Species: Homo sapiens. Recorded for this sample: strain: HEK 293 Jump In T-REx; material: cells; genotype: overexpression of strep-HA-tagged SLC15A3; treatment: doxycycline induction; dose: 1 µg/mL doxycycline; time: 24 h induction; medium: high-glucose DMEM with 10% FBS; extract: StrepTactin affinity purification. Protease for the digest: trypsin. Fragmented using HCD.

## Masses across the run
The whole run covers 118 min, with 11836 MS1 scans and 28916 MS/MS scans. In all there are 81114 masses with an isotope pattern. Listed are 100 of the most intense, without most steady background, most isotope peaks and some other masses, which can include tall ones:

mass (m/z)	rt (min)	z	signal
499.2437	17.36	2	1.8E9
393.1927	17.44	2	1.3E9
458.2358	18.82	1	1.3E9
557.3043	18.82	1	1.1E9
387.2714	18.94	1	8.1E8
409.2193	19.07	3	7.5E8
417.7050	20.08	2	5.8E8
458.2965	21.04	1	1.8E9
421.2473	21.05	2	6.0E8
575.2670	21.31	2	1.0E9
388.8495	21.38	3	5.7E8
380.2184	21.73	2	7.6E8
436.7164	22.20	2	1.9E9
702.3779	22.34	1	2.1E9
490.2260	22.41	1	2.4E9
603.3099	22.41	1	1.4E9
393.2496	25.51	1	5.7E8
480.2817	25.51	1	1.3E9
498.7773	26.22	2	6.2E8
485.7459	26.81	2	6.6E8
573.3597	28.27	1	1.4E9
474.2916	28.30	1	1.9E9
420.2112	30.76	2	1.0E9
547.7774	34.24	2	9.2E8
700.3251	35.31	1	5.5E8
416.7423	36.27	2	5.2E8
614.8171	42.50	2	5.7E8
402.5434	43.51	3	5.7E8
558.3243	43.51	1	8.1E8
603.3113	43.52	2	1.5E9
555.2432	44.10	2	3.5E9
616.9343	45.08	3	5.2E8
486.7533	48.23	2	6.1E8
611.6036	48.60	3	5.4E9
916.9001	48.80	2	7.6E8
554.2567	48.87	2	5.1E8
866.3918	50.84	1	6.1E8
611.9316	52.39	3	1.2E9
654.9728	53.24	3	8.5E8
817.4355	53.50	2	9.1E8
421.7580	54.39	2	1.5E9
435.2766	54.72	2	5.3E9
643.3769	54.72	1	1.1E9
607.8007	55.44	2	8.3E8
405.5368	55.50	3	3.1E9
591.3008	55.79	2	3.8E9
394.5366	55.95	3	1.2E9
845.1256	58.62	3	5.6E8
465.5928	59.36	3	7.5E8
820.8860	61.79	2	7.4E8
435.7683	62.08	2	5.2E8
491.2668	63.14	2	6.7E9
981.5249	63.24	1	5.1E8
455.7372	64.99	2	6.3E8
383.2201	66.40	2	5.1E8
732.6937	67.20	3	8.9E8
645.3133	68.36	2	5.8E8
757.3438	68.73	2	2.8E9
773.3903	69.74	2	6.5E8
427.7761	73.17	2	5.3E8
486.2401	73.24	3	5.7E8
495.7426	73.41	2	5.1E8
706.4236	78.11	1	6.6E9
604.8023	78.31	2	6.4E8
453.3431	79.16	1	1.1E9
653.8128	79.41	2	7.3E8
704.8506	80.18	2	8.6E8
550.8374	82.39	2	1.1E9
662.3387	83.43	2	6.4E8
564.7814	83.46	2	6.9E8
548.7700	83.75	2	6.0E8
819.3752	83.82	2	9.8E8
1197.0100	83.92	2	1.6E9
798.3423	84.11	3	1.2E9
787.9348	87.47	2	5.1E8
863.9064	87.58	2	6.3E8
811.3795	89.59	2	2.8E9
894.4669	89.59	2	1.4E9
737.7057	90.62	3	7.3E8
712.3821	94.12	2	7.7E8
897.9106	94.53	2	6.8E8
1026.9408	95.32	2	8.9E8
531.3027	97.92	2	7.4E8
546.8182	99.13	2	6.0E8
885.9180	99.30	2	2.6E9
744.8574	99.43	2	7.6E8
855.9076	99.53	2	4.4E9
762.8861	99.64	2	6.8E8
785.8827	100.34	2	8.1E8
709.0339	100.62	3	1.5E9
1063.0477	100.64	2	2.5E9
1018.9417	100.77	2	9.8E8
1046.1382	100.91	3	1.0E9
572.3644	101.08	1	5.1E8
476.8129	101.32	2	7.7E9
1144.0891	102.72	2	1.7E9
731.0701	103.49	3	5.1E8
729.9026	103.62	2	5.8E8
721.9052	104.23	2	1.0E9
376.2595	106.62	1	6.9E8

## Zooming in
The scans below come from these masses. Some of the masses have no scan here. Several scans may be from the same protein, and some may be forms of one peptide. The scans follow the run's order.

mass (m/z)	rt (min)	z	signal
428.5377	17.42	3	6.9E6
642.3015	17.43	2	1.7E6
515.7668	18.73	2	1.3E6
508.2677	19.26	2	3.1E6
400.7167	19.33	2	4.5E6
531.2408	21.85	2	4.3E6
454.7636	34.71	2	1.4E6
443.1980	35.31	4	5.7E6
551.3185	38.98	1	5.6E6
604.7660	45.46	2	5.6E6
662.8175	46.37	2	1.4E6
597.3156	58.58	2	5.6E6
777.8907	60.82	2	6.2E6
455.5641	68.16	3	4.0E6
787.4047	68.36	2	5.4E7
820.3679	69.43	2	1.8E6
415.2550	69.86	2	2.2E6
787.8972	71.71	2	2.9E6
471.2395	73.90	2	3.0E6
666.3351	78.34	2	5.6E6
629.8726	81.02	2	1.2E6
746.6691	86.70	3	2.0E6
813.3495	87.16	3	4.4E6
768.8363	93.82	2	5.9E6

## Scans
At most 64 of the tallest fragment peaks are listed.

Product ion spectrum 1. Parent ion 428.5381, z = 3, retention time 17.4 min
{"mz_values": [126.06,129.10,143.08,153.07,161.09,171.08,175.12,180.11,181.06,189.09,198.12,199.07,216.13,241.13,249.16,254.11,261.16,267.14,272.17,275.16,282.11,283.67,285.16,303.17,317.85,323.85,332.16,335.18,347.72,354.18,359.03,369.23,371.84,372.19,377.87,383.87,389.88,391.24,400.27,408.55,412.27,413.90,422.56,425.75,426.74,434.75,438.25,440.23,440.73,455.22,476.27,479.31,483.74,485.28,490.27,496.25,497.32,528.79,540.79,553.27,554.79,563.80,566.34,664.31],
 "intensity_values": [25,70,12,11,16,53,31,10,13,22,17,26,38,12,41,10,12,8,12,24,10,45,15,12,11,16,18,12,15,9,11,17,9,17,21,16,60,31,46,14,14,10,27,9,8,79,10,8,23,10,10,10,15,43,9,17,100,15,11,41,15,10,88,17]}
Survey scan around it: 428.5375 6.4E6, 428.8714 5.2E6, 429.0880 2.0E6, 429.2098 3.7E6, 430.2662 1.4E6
ID: ESTSSKS(+79.97)PPRK
Est. probability: 99%
Not ruled out: n/a
Source protein: General transcription factor II-I (GTF2I, P78347)
Fragment matches:
y3: 400.27
y4: 497.32
y4++: 249.16
y7++: 440.23
y8++: 483.74
y1-H2O: 129.10
y4-H2O: 479.31
y5-H3PO4: 566.34
y5-H3PO4++: 283.67
y6-H3PO4++: 347.72
y7-H3PO4++: 391.24
y8-H3PO4++: 434.75
y9-H3PO4++: 485.28
y10-H3PO4++: 528.79
b2-H2O: 199.07
a2: 189.09
internal SK-H2O: 198.12
internal SK: 216.13
internal SSK-H2O: 285.16
internal SSK: 303.17

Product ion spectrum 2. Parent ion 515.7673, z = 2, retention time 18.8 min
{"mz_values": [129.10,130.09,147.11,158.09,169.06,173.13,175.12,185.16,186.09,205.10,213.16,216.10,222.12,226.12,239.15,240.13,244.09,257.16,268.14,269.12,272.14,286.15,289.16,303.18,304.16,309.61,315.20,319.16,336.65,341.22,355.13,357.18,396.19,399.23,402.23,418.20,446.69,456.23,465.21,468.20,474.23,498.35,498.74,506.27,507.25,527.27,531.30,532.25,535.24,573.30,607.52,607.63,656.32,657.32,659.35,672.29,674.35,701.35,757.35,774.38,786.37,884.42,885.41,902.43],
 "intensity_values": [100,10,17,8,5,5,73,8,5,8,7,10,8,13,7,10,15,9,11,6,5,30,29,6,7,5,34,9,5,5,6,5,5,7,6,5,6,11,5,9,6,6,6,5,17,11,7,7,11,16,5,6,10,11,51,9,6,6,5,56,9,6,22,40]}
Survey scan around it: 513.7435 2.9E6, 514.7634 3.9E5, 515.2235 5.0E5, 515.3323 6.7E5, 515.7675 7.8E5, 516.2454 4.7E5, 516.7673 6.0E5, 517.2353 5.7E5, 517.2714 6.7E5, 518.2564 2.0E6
ID: KQDGAIENR
Est. probability: 99%
Not ruled out: n/a
Source protein: Plasma membrane calcium-transporting ATPase 1 (ATP2B1, P20020)
Fragment matches:
y1: 175.12
y2: 289.16
y3: 418.20
y6: 659.35
y7: 774.38
y8: 902.43
b2: 257.16
y1-NH3: 158.09
y2-NH3: 272.14
y7-NH3: 757.35
y8-H2O: 884.42
y8-NH3: 885.41
b2-H2O: 239.15
b2-NH3: 240.13
precursor-NH3++: 507.25
internal QD-CO: 216.10
internal QD: 244.09
internal IEN: 357.18

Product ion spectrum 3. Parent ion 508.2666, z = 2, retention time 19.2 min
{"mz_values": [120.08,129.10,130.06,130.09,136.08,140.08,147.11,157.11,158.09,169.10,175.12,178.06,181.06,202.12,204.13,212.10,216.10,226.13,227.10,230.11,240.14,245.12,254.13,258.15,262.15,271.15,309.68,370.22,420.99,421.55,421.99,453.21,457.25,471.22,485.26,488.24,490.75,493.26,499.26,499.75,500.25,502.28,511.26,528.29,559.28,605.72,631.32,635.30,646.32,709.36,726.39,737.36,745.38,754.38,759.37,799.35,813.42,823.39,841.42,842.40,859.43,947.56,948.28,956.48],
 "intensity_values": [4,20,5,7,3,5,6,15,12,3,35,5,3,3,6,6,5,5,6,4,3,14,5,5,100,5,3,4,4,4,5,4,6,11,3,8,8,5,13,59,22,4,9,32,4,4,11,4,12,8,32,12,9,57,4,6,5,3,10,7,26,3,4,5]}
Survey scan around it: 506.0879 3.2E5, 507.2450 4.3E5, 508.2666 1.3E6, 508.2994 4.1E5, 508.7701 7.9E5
ID: RNVSAPESR
Est. probability: 99%
Not ruled out: n/a
Source protein: Large ribosomal subunit protein mL44 (MRPL44, Q9H9J2)
Fragment matches:
y1: 175.12
y2: 262.15
y4: 488.24
y5: 559.28
y6: 646.32
y7: 745.38
y8: 859.43
b2: 271.15
b3: 370.22
b4: 457.25
b5: 528.29
b7: 754.38
b8: 841.42
y1-H2O: 157.11
y1-NH3: 158.09
y2-NH3: 245.12
y4-NH3: 471.22
y8-NH3: 842.40
b2-NH3: 254.13
b5-NH3: 511.26
b7-NH3: 737.36
a7: 726.39
a8: 813.42
precursor-H2O++: 499.26
precursor-NH3++: 499.75
internal AP: 169.10
internal PE: 227.10
internal VSA-H2O: 240.14
internal VSA: 258.15

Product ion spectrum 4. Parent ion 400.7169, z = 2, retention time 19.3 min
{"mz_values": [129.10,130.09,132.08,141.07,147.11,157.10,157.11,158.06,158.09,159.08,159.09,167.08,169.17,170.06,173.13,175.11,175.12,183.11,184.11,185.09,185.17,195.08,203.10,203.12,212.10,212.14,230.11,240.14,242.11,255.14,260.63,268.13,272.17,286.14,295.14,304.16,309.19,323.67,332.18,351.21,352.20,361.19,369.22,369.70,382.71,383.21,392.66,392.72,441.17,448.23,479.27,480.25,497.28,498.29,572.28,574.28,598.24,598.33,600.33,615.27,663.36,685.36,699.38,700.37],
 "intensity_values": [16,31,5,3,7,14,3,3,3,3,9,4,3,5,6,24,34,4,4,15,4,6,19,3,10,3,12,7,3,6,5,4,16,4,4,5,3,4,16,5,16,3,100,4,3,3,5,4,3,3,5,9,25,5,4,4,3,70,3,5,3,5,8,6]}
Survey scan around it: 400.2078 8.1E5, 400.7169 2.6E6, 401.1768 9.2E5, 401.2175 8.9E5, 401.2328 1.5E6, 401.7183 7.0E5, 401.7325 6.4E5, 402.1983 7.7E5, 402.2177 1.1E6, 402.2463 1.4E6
ID: TTTQPPR
Est. probability: 99%
Not ruled out: n/a
Source protein: Protein FAM241B (FAM241B, Q96D05)
Fragment matches:
y1: 175.12
y2: 272.17
y3: 369.22
y4: 497.28
y5: 598.33
y6: 699.38
b2: 203.10
y1-H2O: 157.11
y1-NH3: 158.09
y2-NH3: 255.14
y3-H2O: 351.21
y3-NH3: 352.20
y4-H2O: 479.27
y4-NH3: 480.25
b2-H2O: 185.09
b3-H2O: 286.14
a2: 175.11
internal TQ-H2O: 212.10
internal TQ: 230.11

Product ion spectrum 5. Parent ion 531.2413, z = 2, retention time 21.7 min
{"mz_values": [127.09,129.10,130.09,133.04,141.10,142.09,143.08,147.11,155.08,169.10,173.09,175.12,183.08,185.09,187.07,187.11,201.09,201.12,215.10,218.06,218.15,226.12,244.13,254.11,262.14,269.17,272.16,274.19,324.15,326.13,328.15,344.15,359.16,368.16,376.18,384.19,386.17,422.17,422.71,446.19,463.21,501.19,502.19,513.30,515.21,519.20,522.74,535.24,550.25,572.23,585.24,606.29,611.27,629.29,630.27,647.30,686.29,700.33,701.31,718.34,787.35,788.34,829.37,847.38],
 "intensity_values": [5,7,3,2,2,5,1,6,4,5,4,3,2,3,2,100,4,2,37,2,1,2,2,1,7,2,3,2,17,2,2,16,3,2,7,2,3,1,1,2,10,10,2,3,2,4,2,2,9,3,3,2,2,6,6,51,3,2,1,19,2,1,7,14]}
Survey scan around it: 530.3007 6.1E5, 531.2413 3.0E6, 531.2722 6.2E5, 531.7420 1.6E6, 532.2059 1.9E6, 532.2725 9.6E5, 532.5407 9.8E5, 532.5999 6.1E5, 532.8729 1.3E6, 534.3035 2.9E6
ID: DVEAPSSNDK
Est. probability: 99%
Not ruled out: n/a
Source protein: NPC intracellular cholesterol transporter 1 (NPC1, O15118)
Fragment matches:
y1: 147.11
y2: 262.14
y3: 376.18
y4: 463.21
y5: 550.25
y6: 647.30
y6++: 324.15
y7: 718.34
y8: 847.38
b2: 215.10
b3: 344.15
y1-H2O: 129.10
y1-NH3: 130.09
y2-H2O: 244.13
y3-NH3: 359.16
y4-NH3: 446.19
y6-H2O: 629.29
y6-NH3: 630.27
y7-H2O: 700.33
y7-NH3: 701.31
y8-H2O: 829.37
b3-H2O: 326.13
a2: 187.11
internal AP-CO: 141.10
internal AP: 169.10
internal EA-CO: 173.09
internal EA-H2O: 183.08
internal PS: 185.09
internal EA: 201.09
internal PSSN: 386.17
internal PSSND: 501.19

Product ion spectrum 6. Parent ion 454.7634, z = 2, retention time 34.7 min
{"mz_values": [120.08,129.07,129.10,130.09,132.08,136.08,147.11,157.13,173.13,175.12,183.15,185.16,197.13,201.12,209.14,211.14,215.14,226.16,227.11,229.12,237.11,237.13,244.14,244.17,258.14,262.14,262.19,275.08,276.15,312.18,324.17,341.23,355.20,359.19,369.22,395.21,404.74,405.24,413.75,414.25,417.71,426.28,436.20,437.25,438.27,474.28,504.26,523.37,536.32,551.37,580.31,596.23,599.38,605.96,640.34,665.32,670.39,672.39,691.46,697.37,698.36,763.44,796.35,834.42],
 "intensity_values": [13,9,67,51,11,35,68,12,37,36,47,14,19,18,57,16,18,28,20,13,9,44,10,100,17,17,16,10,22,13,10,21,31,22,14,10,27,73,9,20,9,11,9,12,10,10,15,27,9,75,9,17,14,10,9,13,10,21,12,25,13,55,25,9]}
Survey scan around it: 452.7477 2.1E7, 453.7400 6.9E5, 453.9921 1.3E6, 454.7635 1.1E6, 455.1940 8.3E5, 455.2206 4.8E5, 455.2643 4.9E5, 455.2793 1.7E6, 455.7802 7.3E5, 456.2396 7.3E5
ID: HVSIVEPK
Est. probability: 99%
Not ruled out: n/a
Source protein: Small ribosomal subunit protein uS3 (RPS3, P23396)
Fragment matches:
y1: 147.11
y2: 244.17
y6: 672.39
b2: 237.13
b3: 324.17
b4: 437.25
b5: 536.32
y1-H2O: 129.10
y1-NH3: 130.09
y2-H2O: 226.16
y3-H2O: 355.20
a2: 209.14

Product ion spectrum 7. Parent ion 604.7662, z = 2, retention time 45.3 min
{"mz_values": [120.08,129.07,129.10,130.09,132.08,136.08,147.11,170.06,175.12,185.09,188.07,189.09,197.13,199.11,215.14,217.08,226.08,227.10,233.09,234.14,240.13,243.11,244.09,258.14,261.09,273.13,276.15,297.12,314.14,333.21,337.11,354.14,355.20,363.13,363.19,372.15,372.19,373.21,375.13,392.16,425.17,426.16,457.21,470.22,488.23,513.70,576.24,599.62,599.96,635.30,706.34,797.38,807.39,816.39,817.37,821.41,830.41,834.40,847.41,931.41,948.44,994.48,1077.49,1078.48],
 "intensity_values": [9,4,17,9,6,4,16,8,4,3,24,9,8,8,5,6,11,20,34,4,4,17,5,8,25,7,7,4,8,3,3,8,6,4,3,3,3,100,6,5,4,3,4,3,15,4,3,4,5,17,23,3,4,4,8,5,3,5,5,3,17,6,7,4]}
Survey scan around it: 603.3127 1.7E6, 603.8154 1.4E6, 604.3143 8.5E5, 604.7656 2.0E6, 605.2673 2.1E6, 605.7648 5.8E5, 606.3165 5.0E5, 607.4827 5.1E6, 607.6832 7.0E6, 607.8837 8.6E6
ID: MENQAFDPEK
Est. probability: 99%
Not ruled out: n/a
Source protein: Translocating chain-associated membrane protein 2 (TRAM2, Q15035)
Fragment matches:
y1: 147.11
y2: 276.15
y3: 373.21
y4: 488.23
y5: 635.30
y6: 706.34
y7: 834.40
y8: 948.44
y9: 1077.49
b2: 261.09
b3: 375.13
y1-H2O: 129.10
y1-NH3: 130.09
y2-H2O: 258.14
y3-H2O: 355.20
y4-H2O: 470.22
y7-H2O: 816.39
y7-NH3: 817.37
y8-NH3: 931.41
a2: 233.09
internal PE-CO: 199.11
internal EN-H2O: 226.08
internal PE: 227.10
internal NQ: 243.11
internal EN: 244.09
internal NQA: 314.14
internal ENQ-H2O: 354.14
internal ENQ: 372.15
imm F: 120.08

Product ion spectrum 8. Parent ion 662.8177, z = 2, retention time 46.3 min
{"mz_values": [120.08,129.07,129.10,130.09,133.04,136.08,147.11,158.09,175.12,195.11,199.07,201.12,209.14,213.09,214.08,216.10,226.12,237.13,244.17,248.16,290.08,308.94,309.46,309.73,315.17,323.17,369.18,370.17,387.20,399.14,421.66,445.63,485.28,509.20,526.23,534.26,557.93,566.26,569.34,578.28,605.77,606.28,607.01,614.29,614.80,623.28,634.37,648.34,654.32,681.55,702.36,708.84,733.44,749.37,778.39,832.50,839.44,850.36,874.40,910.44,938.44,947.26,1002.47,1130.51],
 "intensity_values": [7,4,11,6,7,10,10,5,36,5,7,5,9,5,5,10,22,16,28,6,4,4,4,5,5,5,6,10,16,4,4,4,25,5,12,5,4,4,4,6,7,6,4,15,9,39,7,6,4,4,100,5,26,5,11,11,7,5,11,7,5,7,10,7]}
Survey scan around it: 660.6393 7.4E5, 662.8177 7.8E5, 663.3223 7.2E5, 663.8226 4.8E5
ID: PPQQGDPAFPDR
Est. probability: 99%
Not ruled out: n/a
Source protein: Rho-related GTP-binding protein RhoU (RHOU, Q7L0Q8)
Fragment matches:
y1: 175.12
y3: 387.20
y4: 534.26
y6: 702.36
y8: 874.40
y9: 1002.47
y10: 1130.51
y11++: 614.29
b2: 195.11
b3: 323.17
b6: 623.28
b9: 938.44
y1-NH3: 158.09
y3-NH3: 370.17
y11-NH3++: 605.77
a9: 910.44
internal DP: 213.09
internal PQ: 226.12
internal PQQGD: 526.23
imm F: 120.08

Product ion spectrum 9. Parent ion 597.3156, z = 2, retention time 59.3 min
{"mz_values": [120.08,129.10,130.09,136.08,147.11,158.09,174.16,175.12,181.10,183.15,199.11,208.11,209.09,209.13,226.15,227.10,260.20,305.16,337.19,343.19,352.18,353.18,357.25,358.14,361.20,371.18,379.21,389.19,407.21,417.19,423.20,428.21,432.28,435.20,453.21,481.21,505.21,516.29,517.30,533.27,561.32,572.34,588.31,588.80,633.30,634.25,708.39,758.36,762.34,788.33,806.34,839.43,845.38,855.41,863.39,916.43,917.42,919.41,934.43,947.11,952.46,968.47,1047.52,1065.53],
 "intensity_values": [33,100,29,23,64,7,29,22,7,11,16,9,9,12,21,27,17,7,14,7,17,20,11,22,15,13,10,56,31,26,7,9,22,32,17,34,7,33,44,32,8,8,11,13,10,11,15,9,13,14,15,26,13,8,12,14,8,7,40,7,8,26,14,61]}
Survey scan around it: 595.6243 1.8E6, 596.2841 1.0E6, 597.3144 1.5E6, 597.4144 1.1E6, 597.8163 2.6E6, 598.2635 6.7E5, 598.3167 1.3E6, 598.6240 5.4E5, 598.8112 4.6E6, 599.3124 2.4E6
ID: KPEMFETAIK
Est. probability: 99%
Not ruled out: n/a
Source protein: General transcription factor II-I (GTF2I, P78347)
Fragment matches:
y1: 147.11
y2: 260.20
y4: 432.28
y5: 561.32
y6: 708.39
y7: 839.43
y8: 968.47
y9: 1065.53
y9++: 533.27
b2: 226.15
b5: 633.30
b6: 762.34
b7: 863.39
b8: 934.43
b9: 1047.52
y1-H2O: 129.10
y1-NH3: 130.09
b2-NH3: 209.13
b3-H2O: 337.19
b7-H2O: 845.38
b7-H2O++: 423.20
b8-H2O: 916.43
precursor-H2O++: 588.31
precursor-NH3++: 588.80
internal PE-CO: 199.11
internal PE-H2O: 209.09
internal PE: 227.10
internal PEM: 358.14
internal PEMF: 505.21
internal PEMFE: 634.25
imm F: 120.08

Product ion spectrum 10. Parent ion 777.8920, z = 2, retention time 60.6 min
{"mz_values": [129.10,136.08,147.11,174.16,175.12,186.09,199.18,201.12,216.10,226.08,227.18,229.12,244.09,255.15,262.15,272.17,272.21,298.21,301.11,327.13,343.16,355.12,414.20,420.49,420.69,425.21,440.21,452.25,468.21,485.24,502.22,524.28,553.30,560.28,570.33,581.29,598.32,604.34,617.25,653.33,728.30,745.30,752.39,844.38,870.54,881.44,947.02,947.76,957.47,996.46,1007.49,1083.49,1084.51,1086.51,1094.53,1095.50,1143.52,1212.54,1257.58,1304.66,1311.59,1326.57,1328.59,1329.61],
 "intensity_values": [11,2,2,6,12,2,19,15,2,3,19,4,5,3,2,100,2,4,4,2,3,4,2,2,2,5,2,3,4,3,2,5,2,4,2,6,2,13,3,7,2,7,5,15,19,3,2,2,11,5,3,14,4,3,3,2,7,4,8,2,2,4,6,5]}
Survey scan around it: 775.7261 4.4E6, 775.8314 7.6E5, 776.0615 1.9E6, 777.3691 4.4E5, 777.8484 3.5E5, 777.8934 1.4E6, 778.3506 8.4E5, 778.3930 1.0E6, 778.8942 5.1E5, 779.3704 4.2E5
ID: ILANGEIVQDDDPR
Est. probability: 99%
Not ruled out: n/a
Source protein: Protein FAM241B (FAM241B, Q96D05)
Fragment matches:
y1: 175.12
y2: 272.17
y4: 502.22
y5: 617.25
y6: 745.30
y7: 844.38
y8: 957.47
y9: 1086.51
y10: 1143.52
y11: 1257.58
y12: 1328.59
b2: 227.18
b3: 298.21
b6: 598.32
y2-NH3: 255.15
y12-NH3: 1311.59
b5-NH3: 452.25
b6-NH3: 581.29
a2: 199.18
a6: 570.33
internal AN: 186.09
internal QD-CO: 216.10
internal QD: 244.09
internal NGE: 301.11
internal VQD: 343.16
internal NGEI: 414.20

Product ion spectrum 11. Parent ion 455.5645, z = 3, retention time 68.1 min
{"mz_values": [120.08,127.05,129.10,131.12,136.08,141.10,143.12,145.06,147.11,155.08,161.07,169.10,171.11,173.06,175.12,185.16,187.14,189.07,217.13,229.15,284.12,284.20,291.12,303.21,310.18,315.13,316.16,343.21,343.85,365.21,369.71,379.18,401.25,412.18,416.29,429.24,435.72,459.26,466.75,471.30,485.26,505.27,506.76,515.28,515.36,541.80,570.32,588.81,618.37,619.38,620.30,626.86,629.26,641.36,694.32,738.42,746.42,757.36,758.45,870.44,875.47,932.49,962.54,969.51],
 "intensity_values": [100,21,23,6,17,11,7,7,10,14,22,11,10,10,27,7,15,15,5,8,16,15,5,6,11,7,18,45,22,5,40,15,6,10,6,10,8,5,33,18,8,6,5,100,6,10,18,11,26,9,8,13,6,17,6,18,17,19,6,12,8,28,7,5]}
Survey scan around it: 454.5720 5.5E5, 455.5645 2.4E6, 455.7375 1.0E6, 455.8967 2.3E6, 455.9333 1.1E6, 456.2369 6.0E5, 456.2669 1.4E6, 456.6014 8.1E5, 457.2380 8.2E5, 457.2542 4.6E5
ID: GMFPGEQFKPAR
Est. probability: 99%
Not ruled out: n/a
Source protein: 1-acyl-sn-glycerol-3-phosphate acyltransferase gamma (AGPAT3, Q9NRZ7)
Fragment matches:
y1: 175.12
y3: 343.21
y4: 471.30
y5: 618.37
y6: 746.42
y7: 875.47
y8: 932.49
y8++: 466.75
y9++: 515.28
y9+++: 343.85
y10++: 588.81
b2: 189.07
y6-NH3++: 365.21
y9-NH3++: 506.76
a2: 161.07
internal PA-CO: 141.10
internal PG: 155.08
internal PA: 169.10
internal PGE: 284.12
internal GEQ: 315.13
internal PGEQ: 412.18
imm F: 120.08

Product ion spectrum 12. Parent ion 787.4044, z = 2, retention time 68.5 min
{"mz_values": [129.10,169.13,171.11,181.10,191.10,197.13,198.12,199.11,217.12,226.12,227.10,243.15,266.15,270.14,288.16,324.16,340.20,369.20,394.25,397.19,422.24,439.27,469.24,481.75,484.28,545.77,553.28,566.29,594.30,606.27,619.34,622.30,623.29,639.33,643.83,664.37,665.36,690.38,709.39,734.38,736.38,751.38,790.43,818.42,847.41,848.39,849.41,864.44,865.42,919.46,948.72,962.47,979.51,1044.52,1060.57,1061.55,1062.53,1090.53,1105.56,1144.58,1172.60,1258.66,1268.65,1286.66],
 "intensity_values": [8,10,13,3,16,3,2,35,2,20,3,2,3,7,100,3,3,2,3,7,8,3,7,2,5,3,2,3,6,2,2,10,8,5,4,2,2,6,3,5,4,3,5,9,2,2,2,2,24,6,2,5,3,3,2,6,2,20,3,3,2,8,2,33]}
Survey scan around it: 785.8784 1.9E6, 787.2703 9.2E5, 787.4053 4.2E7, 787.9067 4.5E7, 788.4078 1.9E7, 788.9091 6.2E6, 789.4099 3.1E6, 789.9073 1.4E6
ID: GGKPEPPAMPQPVPTA
Est. probability: 99%
Not ruled out: n/a
Source protein: Small ribosomal subunit protein uS3 (RPS3, P23396)
Fragment matches:
y2: 191.10
y3: 288.16
y5: 484.28
y7: 709.39
y11: 1105.56
b3: 243.15
b4: 340.20
b5: 469.24
b6: 566.29
b8: 734.38
b9: 865.42
b10: 962.47
b10++: 481.75
b11: 1090.53
b11++: 545.77
b12++: 594.30
b13: 1286.66
b13++: 643.83
y3-H2O: 270.14
b3-NH3: 226.12
b9-H2O: 847.41
b9-NH3: 848.39
b13-H2O: 1268.65
a11: 1062.53
a13: 1258.66
internal PV-CO: 169.13
internal PT-CO: 171.11
internal PT-H2O: 181.10
internal PV: 197.13
internal PT: 199.11
internal PE: 227.10
internal PPA: 266.15
internal PEP: 324.16
internal PPAM: 397.19
internal PQPV: 422.24
internal PPAMPQ: 622.30
internal PEPPAM: 623.29

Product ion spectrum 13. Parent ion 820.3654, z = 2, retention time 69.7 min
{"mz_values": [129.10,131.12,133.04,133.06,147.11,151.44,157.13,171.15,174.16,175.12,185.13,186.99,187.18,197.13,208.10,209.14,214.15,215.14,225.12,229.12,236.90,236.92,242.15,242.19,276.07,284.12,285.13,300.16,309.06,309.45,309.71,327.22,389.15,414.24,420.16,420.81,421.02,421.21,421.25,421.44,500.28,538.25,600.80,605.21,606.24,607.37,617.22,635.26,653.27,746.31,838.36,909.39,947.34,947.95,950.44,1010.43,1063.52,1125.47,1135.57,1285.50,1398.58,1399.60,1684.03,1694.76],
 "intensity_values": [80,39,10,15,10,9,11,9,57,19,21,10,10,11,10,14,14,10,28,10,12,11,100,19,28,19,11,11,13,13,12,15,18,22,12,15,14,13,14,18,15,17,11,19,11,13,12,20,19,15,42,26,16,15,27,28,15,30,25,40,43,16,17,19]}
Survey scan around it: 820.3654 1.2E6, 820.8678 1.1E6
ID: LQLC(+57.02)DTAGQDEFDK
Est. probability: 99%
Not ruled out: n/a
Source protein: Rho-related GTP-binding protein RhoU (RHOU, Q7L0Q8)
Fragment matches:
y1: 147.11
y4: 538.25
y5: 653.27
y7: 838.36
y8: 909.39
y9: 1010.43
y10: 1125.47
y11: 1285.50
y12: 1398.58
b2: 242.15
y1-H2O: 129.10
y5-H2O: 635.26
b2-NH3: 225.12
a2: 214.15
internal LC(+57.02)D: 389.15
imm C(cam): 133.04

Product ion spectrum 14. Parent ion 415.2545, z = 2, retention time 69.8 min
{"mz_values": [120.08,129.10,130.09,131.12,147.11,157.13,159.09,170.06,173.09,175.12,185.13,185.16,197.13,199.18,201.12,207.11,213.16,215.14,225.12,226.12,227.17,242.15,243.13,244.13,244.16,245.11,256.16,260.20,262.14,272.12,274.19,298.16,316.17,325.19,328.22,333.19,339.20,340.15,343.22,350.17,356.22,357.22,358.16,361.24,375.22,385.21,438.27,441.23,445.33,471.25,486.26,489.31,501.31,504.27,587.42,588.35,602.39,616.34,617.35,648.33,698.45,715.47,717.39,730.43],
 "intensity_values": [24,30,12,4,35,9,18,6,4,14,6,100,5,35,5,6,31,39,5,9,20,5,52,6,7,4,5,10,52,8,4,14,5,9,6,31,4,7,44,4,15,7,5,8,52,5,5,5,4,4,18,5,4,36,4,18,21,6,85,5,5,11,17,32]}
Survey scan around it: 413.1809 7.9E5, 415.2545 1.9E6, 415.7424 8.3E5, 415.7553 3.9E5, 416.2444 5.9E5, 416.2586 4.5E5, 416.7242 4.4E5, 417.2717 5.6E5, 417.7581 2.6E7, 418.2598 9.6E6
ID: VLIELDK
Est. probability: 99%
Not ruled out: n/a
Source protein: Rho-related GTP-binding protein RhoU (RHOU, Q7L0Q8)
Fragment matches:
y1: 147.11
y2: 262.14
y3: 375.22
y4: 504.27
y5: 617.35
y6: 730.43
b2: 213.16
y1-H2O: 129.10
y1-NH3: 130.09
y2-H2O: 244.13
y2-NH3: 245.11
y3-H2O: 357.22
y4-H2O: 486.26
a2: 185.16
internal LI-CO: 199.18
internal IE-CO: 215.14
internal IE-H2O: 225.12
internal LI: 227.17
internal IE: 243.13
internal ELD-H2O: 340.15
internal LIE: 356.22
internal ELD: 358.16
internal IELD: 471.25

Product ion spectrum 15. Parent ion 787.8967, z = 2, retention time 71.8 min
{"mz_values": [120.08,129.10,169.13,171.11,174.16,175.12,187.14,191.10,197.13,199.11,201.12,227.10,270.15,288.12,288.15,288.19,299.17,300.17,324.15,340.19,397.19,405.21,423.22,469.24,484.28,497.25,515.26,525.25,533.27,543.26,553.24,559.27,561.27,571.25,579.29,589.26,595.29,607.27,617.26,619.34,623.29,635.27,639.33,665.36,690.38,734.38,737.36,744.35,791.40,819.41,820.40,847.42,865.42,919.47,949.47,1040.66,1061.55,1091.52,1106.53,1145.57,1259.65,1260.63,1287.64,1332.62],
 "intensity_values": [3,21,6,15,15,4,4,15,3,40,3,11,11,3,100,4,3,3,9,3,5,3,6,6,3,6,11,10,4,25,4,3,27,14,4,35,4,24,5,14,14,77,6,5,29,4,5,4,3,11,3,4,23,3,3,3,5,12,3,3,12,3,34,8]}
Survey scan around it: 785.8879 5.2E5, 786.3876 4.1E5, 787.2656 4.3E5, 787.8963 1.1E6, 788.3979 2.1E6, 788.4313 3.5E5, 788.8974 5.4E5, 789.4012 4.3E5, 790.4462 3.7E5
Against scan 12, this peptide measures about 0.98 Da heavier. The peaks in common include scan 12's b4, b5, b8, b9, y2, y3 and y5. Moved by the same mass: that scan's b11 to 1091.52, b13 to 1287.64.
ID: GGKPEPPAMPQ(+0.98)PVPTA
Est. probability: 90%
Not ruled out: n/a
Source protein: Small ribosomal subunit protein uS3 (RPS3, P23396)
Fragment matches:
y2: 191.10
y3: 288.15
y5: 484.28
b4: 340.19
b5: 469.24
b8: 734.38
b9: 865.42
b11: 1091.52
b13: 1287.64
y3-H2O: 270.15
b9-H2O: 847.42
a13: 1259.65
internal PEP: 324.15
internal PPAM: 397.19
internal PQ(+0.98)PV: 423.22
internal PEPPAM: 623.29

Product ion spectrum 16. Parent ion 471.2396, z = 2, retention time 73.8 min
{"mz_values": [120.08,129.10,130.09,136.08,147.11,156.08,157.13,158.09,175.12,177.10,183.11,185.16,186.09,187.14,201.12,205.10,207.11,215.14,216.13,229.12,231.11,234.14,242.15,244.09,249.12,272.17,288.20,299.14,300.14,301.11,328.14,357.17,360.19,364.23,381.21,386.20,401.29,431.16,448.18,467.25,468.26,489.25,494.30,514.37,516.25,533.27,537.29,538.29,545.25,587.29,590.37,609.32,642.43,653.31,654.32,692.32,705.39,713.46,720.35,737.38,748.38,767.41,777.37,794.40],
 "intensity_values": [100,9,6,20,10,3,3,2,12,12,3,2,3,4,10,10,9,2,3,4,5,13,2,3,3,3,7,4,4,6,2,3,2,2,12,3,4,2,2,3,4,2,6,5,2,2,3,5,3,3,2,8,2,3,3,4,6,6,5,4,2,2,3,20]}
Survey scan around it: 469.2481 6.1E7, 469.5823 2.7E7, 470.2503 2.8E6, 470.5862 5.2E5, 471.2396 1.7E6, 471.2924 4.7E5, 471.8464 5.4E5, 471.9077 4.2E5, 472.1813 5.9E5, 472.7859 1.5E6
ID: FGQDLFSK
Est. probability: 99%
Not ruled out: n/a
Source protein: Phosphatidylserine synthase 1 (PTDSS1, P48651)
Fragment matches:
y1: 147.11
y2: 234.14
y3: 381.21
y4: 494.30
y5: 609.32
y6: 737.38
y7: 794.40
b2: 205.10
b4: 448.18
y1-H2O: 129.10
y1-NH3: 130.09
y2-H2O: 216.13
y6-NH3: 720.35
y6-H2O++: 360.19
y7-NH3: 777.37
b4-NH3: 431.16
a2: 177.10
internal GQ-CO: 158.09
internal GQ: 186.09
internal DL-CO: 201.12
internal DL: 229.12
internal QD: 244.09
internal GQD: 301.11
internal QDL: 357.17
imm F: 120.08

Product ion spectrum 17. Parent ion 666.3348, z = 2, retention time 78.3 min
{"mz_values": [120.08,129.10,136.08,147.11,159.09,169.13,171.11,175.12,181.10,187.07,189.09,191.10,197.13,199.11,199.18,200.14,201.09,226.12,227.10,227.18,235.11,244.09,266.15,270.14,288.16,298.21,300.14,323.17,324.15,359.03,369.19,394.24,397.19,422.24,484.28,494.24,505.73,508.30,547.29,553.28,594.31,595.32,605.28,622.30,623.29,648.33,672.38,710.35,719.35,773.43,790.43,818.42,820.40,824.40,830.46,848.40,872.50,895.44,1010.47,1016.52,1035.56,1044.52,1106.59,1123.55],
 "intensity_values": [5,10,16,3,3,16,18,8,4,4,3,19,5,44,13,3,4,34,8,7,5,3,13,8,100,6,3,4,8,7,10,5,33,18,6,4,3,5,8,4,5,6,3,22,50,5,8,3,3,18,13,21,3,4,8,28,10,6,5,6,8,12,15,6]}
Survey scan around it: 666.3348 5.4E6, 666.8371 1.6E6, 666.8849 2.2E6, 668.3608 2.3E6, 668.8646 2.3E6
Compared with scan 12, the neutral mass is about 242.14 Da lighter. Shared peaks include that scan's y2, y3 and y5. Shifted by that mass: scan 12's b5 to 227.10 (b2 here), b6 to 324.15 (b3 here), b9 to 623.29 (b6 here), b11 to 848.40 (b8 here), b13 to 1044.52 (b10 here).
ID: PEPPAMPQPVPTA
Est. probability: 99%
Not ruled out: n/a
Source protein: Small ribosomal subunit protein uS3 (RPS3, P23396)
Fragment matches:
y2: 191.10
y3: 288.16
y5: 484.28
b2: 227.10
b3: 324.15
b6: 623.29
b8: 848.40
b10: 1044.52
y3-H2O: 270.14
b6-H2O: 605.28
b11-H2O: 1123.55
a2: 199.11
a8: 820.40
a10: 1016.52
internal PPA: 266.15
internal PAM: 300.14
internal PQP: 323.17
internal PPAM: 397.19
internal PQPV: 422.24
internal PPAMP: 494.24
internal PPAMPQ: 622.30

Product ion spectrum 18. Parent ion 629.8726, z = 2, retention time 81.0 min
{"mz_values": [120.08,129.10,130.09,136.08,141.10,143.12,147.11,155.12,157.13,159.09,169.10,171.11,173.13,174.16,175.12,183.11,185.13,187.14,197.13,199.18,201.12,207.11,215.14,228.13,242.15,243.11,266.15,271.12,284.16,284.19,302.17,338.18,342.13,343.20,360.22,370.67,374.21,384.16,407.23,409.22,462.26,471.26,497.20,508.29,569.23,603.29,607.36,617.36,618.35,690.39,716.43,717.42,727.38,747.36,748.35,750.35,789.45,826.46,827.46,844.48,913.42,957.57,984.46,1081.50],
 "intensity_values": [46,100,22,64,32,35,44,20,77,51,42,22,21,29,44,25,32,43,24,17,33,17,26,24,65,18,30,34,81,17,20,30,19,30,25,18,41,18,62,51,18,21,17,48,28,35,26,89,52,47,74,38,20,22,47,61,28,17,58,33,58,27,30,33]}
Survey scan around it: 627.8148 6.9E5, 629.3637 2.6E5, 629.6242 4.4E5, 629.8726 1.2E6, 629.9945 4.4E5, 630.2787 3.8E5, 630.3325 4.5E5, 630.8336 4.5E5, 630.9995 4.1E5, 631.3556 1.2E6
ID: LSTLQVGSLNVK
Est. probability: 99%
Not ruled out: n/a
Source protein: Hydroxyacylglutathione hydrolase, mitochondrial (HAGH, Q16775)
Fragment matches:
y1: 147.11
y3: 360.22
y6: 617.36
y7: 716.43
y8: 844.48
y9: 957.57
b2: 201.12
b3: 302.17
y1-H2O: 129.10
y1-NH3: 130.09
y3-NH3: 343.20
y8-NH3: 827.46
b2-H2O: 183.11
b3-H2O: 284.16
a2: 173.13

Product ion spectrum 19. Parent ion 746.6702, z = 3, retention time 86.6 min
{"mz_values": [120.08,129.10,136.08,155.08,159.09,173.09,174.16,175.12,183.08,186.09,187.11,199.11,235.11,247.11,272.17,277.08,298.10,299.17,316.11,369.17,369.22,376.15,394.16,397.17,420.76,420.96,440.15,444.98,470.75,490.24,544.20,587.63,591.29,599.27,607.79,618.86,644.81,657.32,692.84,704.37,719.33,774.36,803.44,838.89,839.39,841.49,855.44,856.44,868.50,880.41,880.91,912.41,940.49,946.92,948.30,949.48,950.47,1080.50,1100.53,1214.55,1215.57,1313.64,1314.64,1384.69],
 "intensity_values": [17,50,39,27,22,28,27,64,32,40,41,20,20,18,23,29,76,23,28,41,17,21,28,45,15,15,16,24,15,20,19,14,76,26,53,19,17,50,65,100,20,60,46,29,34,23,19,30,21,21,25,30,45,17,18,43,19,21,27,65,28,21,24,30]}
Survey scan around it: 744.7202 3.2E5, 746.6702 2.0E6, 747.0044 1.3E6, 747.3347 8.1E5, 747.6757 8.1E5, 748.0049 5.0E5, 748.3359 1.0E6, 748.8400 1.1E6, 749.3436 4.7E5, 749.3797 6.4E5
ID: EADVM(+15.99)EYAVNC(+57.02)HVITWER
Est. probability: 99%
Not ruled out: n/a
Source protein: Phosphatidylserine synthase 1 (PTDSS1, P48651)
Fragment matches:
y1: 175.12
y3: 490.24
y4: 591.29
y5: 704.37
y6: 803.44
y7: 940.49
y7++: 470.75
y8: 1100.53
y9: 1214.55
y9++: 607.79
y10: 1313.64
y10++: 657.32
y11: 1384.69
y11++: 692.84
y12++: 774.36
y13++: 838.89
y14++: 912.41
b3: 316.11
y9-NH3++: 599.27
y14-CH4SO++: 880.41
b2-H2O: 183.08
b3-H2O: 298.10
b4-H2O: 397.17
b5-H2O: 544.20
a2: 173.09
internal YA: 235.11
internal VM(+15.99): 247.11
internal M(+15.99)E: 277.08
internal VM(+15.99)E: 376.15
internal M(+15.99)EY: 440.15
imm Y: 136.08
imm W: 159.09
y13++ M+1: 839.39
y14-CH4SO++ M+1: 880.91
y10 M+1: 1314.64

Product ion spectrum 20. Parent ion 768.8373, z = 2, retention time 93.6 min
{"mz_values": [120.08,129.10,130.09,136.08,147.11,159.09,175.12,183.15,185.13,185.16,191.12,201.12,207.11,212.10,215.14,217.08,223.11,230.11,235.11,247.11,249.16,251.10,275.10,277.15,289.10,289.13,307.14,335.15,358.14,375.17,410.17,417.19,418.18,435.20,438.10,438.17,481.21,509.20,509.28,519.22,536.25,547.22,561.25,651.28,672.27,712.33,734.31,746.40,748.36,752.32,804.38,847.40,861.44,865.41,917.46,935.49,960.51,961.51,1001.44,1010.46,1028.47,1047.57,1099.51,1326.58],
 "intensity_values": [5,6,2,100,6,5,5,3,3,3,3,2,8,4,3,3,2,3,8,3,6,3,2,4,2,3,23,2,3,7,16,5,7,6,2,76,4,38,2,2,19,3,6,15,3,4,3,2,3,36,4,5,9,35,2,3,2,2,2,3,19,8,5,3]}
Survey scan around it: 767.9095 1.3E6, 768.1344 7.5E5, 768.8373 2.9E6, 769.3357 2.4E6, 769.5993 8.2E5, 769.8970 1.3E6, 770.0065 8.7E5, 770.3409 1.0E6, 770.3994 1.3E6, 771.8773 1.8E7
ID: (-17.03)-QYYAYLTDTQC(+57.02)K
Est. probability: 99%
Not ruled out: n/a
Source protein: Phosphatidylserine synthase 1 (PTDSS1, P48651)
Fragment matches:
y1: 147.11
y2: 307.14
y3: 435.20
y4: 536.25
y5: 651.28
y6: 752.32
y7: 865.41
y8: 1028.47
y9: 1099.51
b2: 275.10
b3: 438.17
b4: 509.20
b5: 672.27
y1-H2O: 129.10
y1-NH3: 130.09
y2-H2O: 289.13
y3-H2O: 417.19
y3-NH3: 418.18
y4-NH3: 519.22
y6-H2O: 734.31
y7-H2O: 847.40
y8-H2O: 1010.46
a2: 247.11
a3: 410.17
a4: 481.21
internal YA-CO: 207.11
internal TQ-H2O: 212.10
internal LT: 215.14
internal TD: 217.08
internal TQ: 230.11
internal YA: 235.11
internal YL-CO: 249.16
internal YL: 277.15
internal QC(+57.02): 289.10
imm Y: 136.08

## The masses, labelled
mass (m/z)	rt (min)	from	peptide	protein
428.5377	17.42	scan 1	ESTSSKS(+79.97)PPRK	GTF2I
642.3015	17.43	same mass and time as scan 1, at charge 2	ESTSSKS(+79.97)PPRK	GTF2I
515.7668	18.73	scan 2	KQDGAIENR	ATP2B1
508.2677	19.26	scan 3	RNVSAPESR	MRPL44
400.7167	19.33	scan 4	TTTQPPR	FAM241B
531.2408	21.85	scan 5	DVEAPSSNDK	NPC1
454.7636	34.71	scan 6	HVSIVEPK	RPS3
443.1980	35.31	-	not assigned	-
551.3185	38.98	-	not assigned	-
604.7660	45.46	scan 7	MENQAFDPEK	TRAM2
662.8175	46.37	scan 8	PPQQGDPAFPDR	RHOU
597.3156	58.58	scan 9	KPEMFETAIK	GTF2I
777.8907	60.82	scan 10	ILANGEIVQDDDPR	FAM241B
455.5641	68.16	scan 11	GMFPGEQFKPAR	AGPAT3
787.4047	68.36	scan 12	GGKPEPPAMPQPVPTA	RPS3
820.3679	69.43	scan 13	LQLC(+57.02)DTAGQDEFDK	RHOU
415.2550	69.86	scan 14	VLIELDK	RHOU
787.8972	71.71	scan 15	GGKPEPPAMPQ(+0.98)PVPTA	RPS3
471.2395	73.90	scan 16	FGQDLFSK	PTDSS1
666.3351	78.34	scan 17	PEPPAMPQPVPTA	RPS3
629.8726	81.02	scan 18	LSTLQVGSLNVK	HAGH
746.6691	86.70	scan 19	EADVM(+15.99)EYAVNC(+57.02)HVITWER	PTDSS1
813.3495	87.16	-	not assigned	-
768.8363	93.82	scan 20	(-17.03)-QYYAYLTDTQC(+57.02)K	PTDSS1

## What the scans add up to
- Scans 1 and 9: 2 peptides of General transcription factor II-I (GTF2I, P78347). These scans cover residues 807-827 of its 998 residues.
- Scans 4 and 10: 2 peptides of Protein FAM241B (FAM241B, Q96D05). These scans cover residues 4-17 and 20-26 of its 121 residues.
- Scans 6, 12, 15 and 17: 3 peptides of Small ribosomal subunit protein uS3 (RPS3, P23396). These scans cover residues 207-214 and 228-243 of its 243 residues.
- Scans 8, 13 and 14: 3 peptides of Rho-related GTP-binding protein RhoU (RHOU, Q7L0Q8). These scans cover residues 2-13, 99-112 and 171-177 of its 258 residues.
- Scans 16, 19 and 20: 3 peptides of Phosphatidylserine synthase 1 (PTDSS1, P48651). These scans cover residues 143-160, 337-348 and 371-378 of its 473 residues.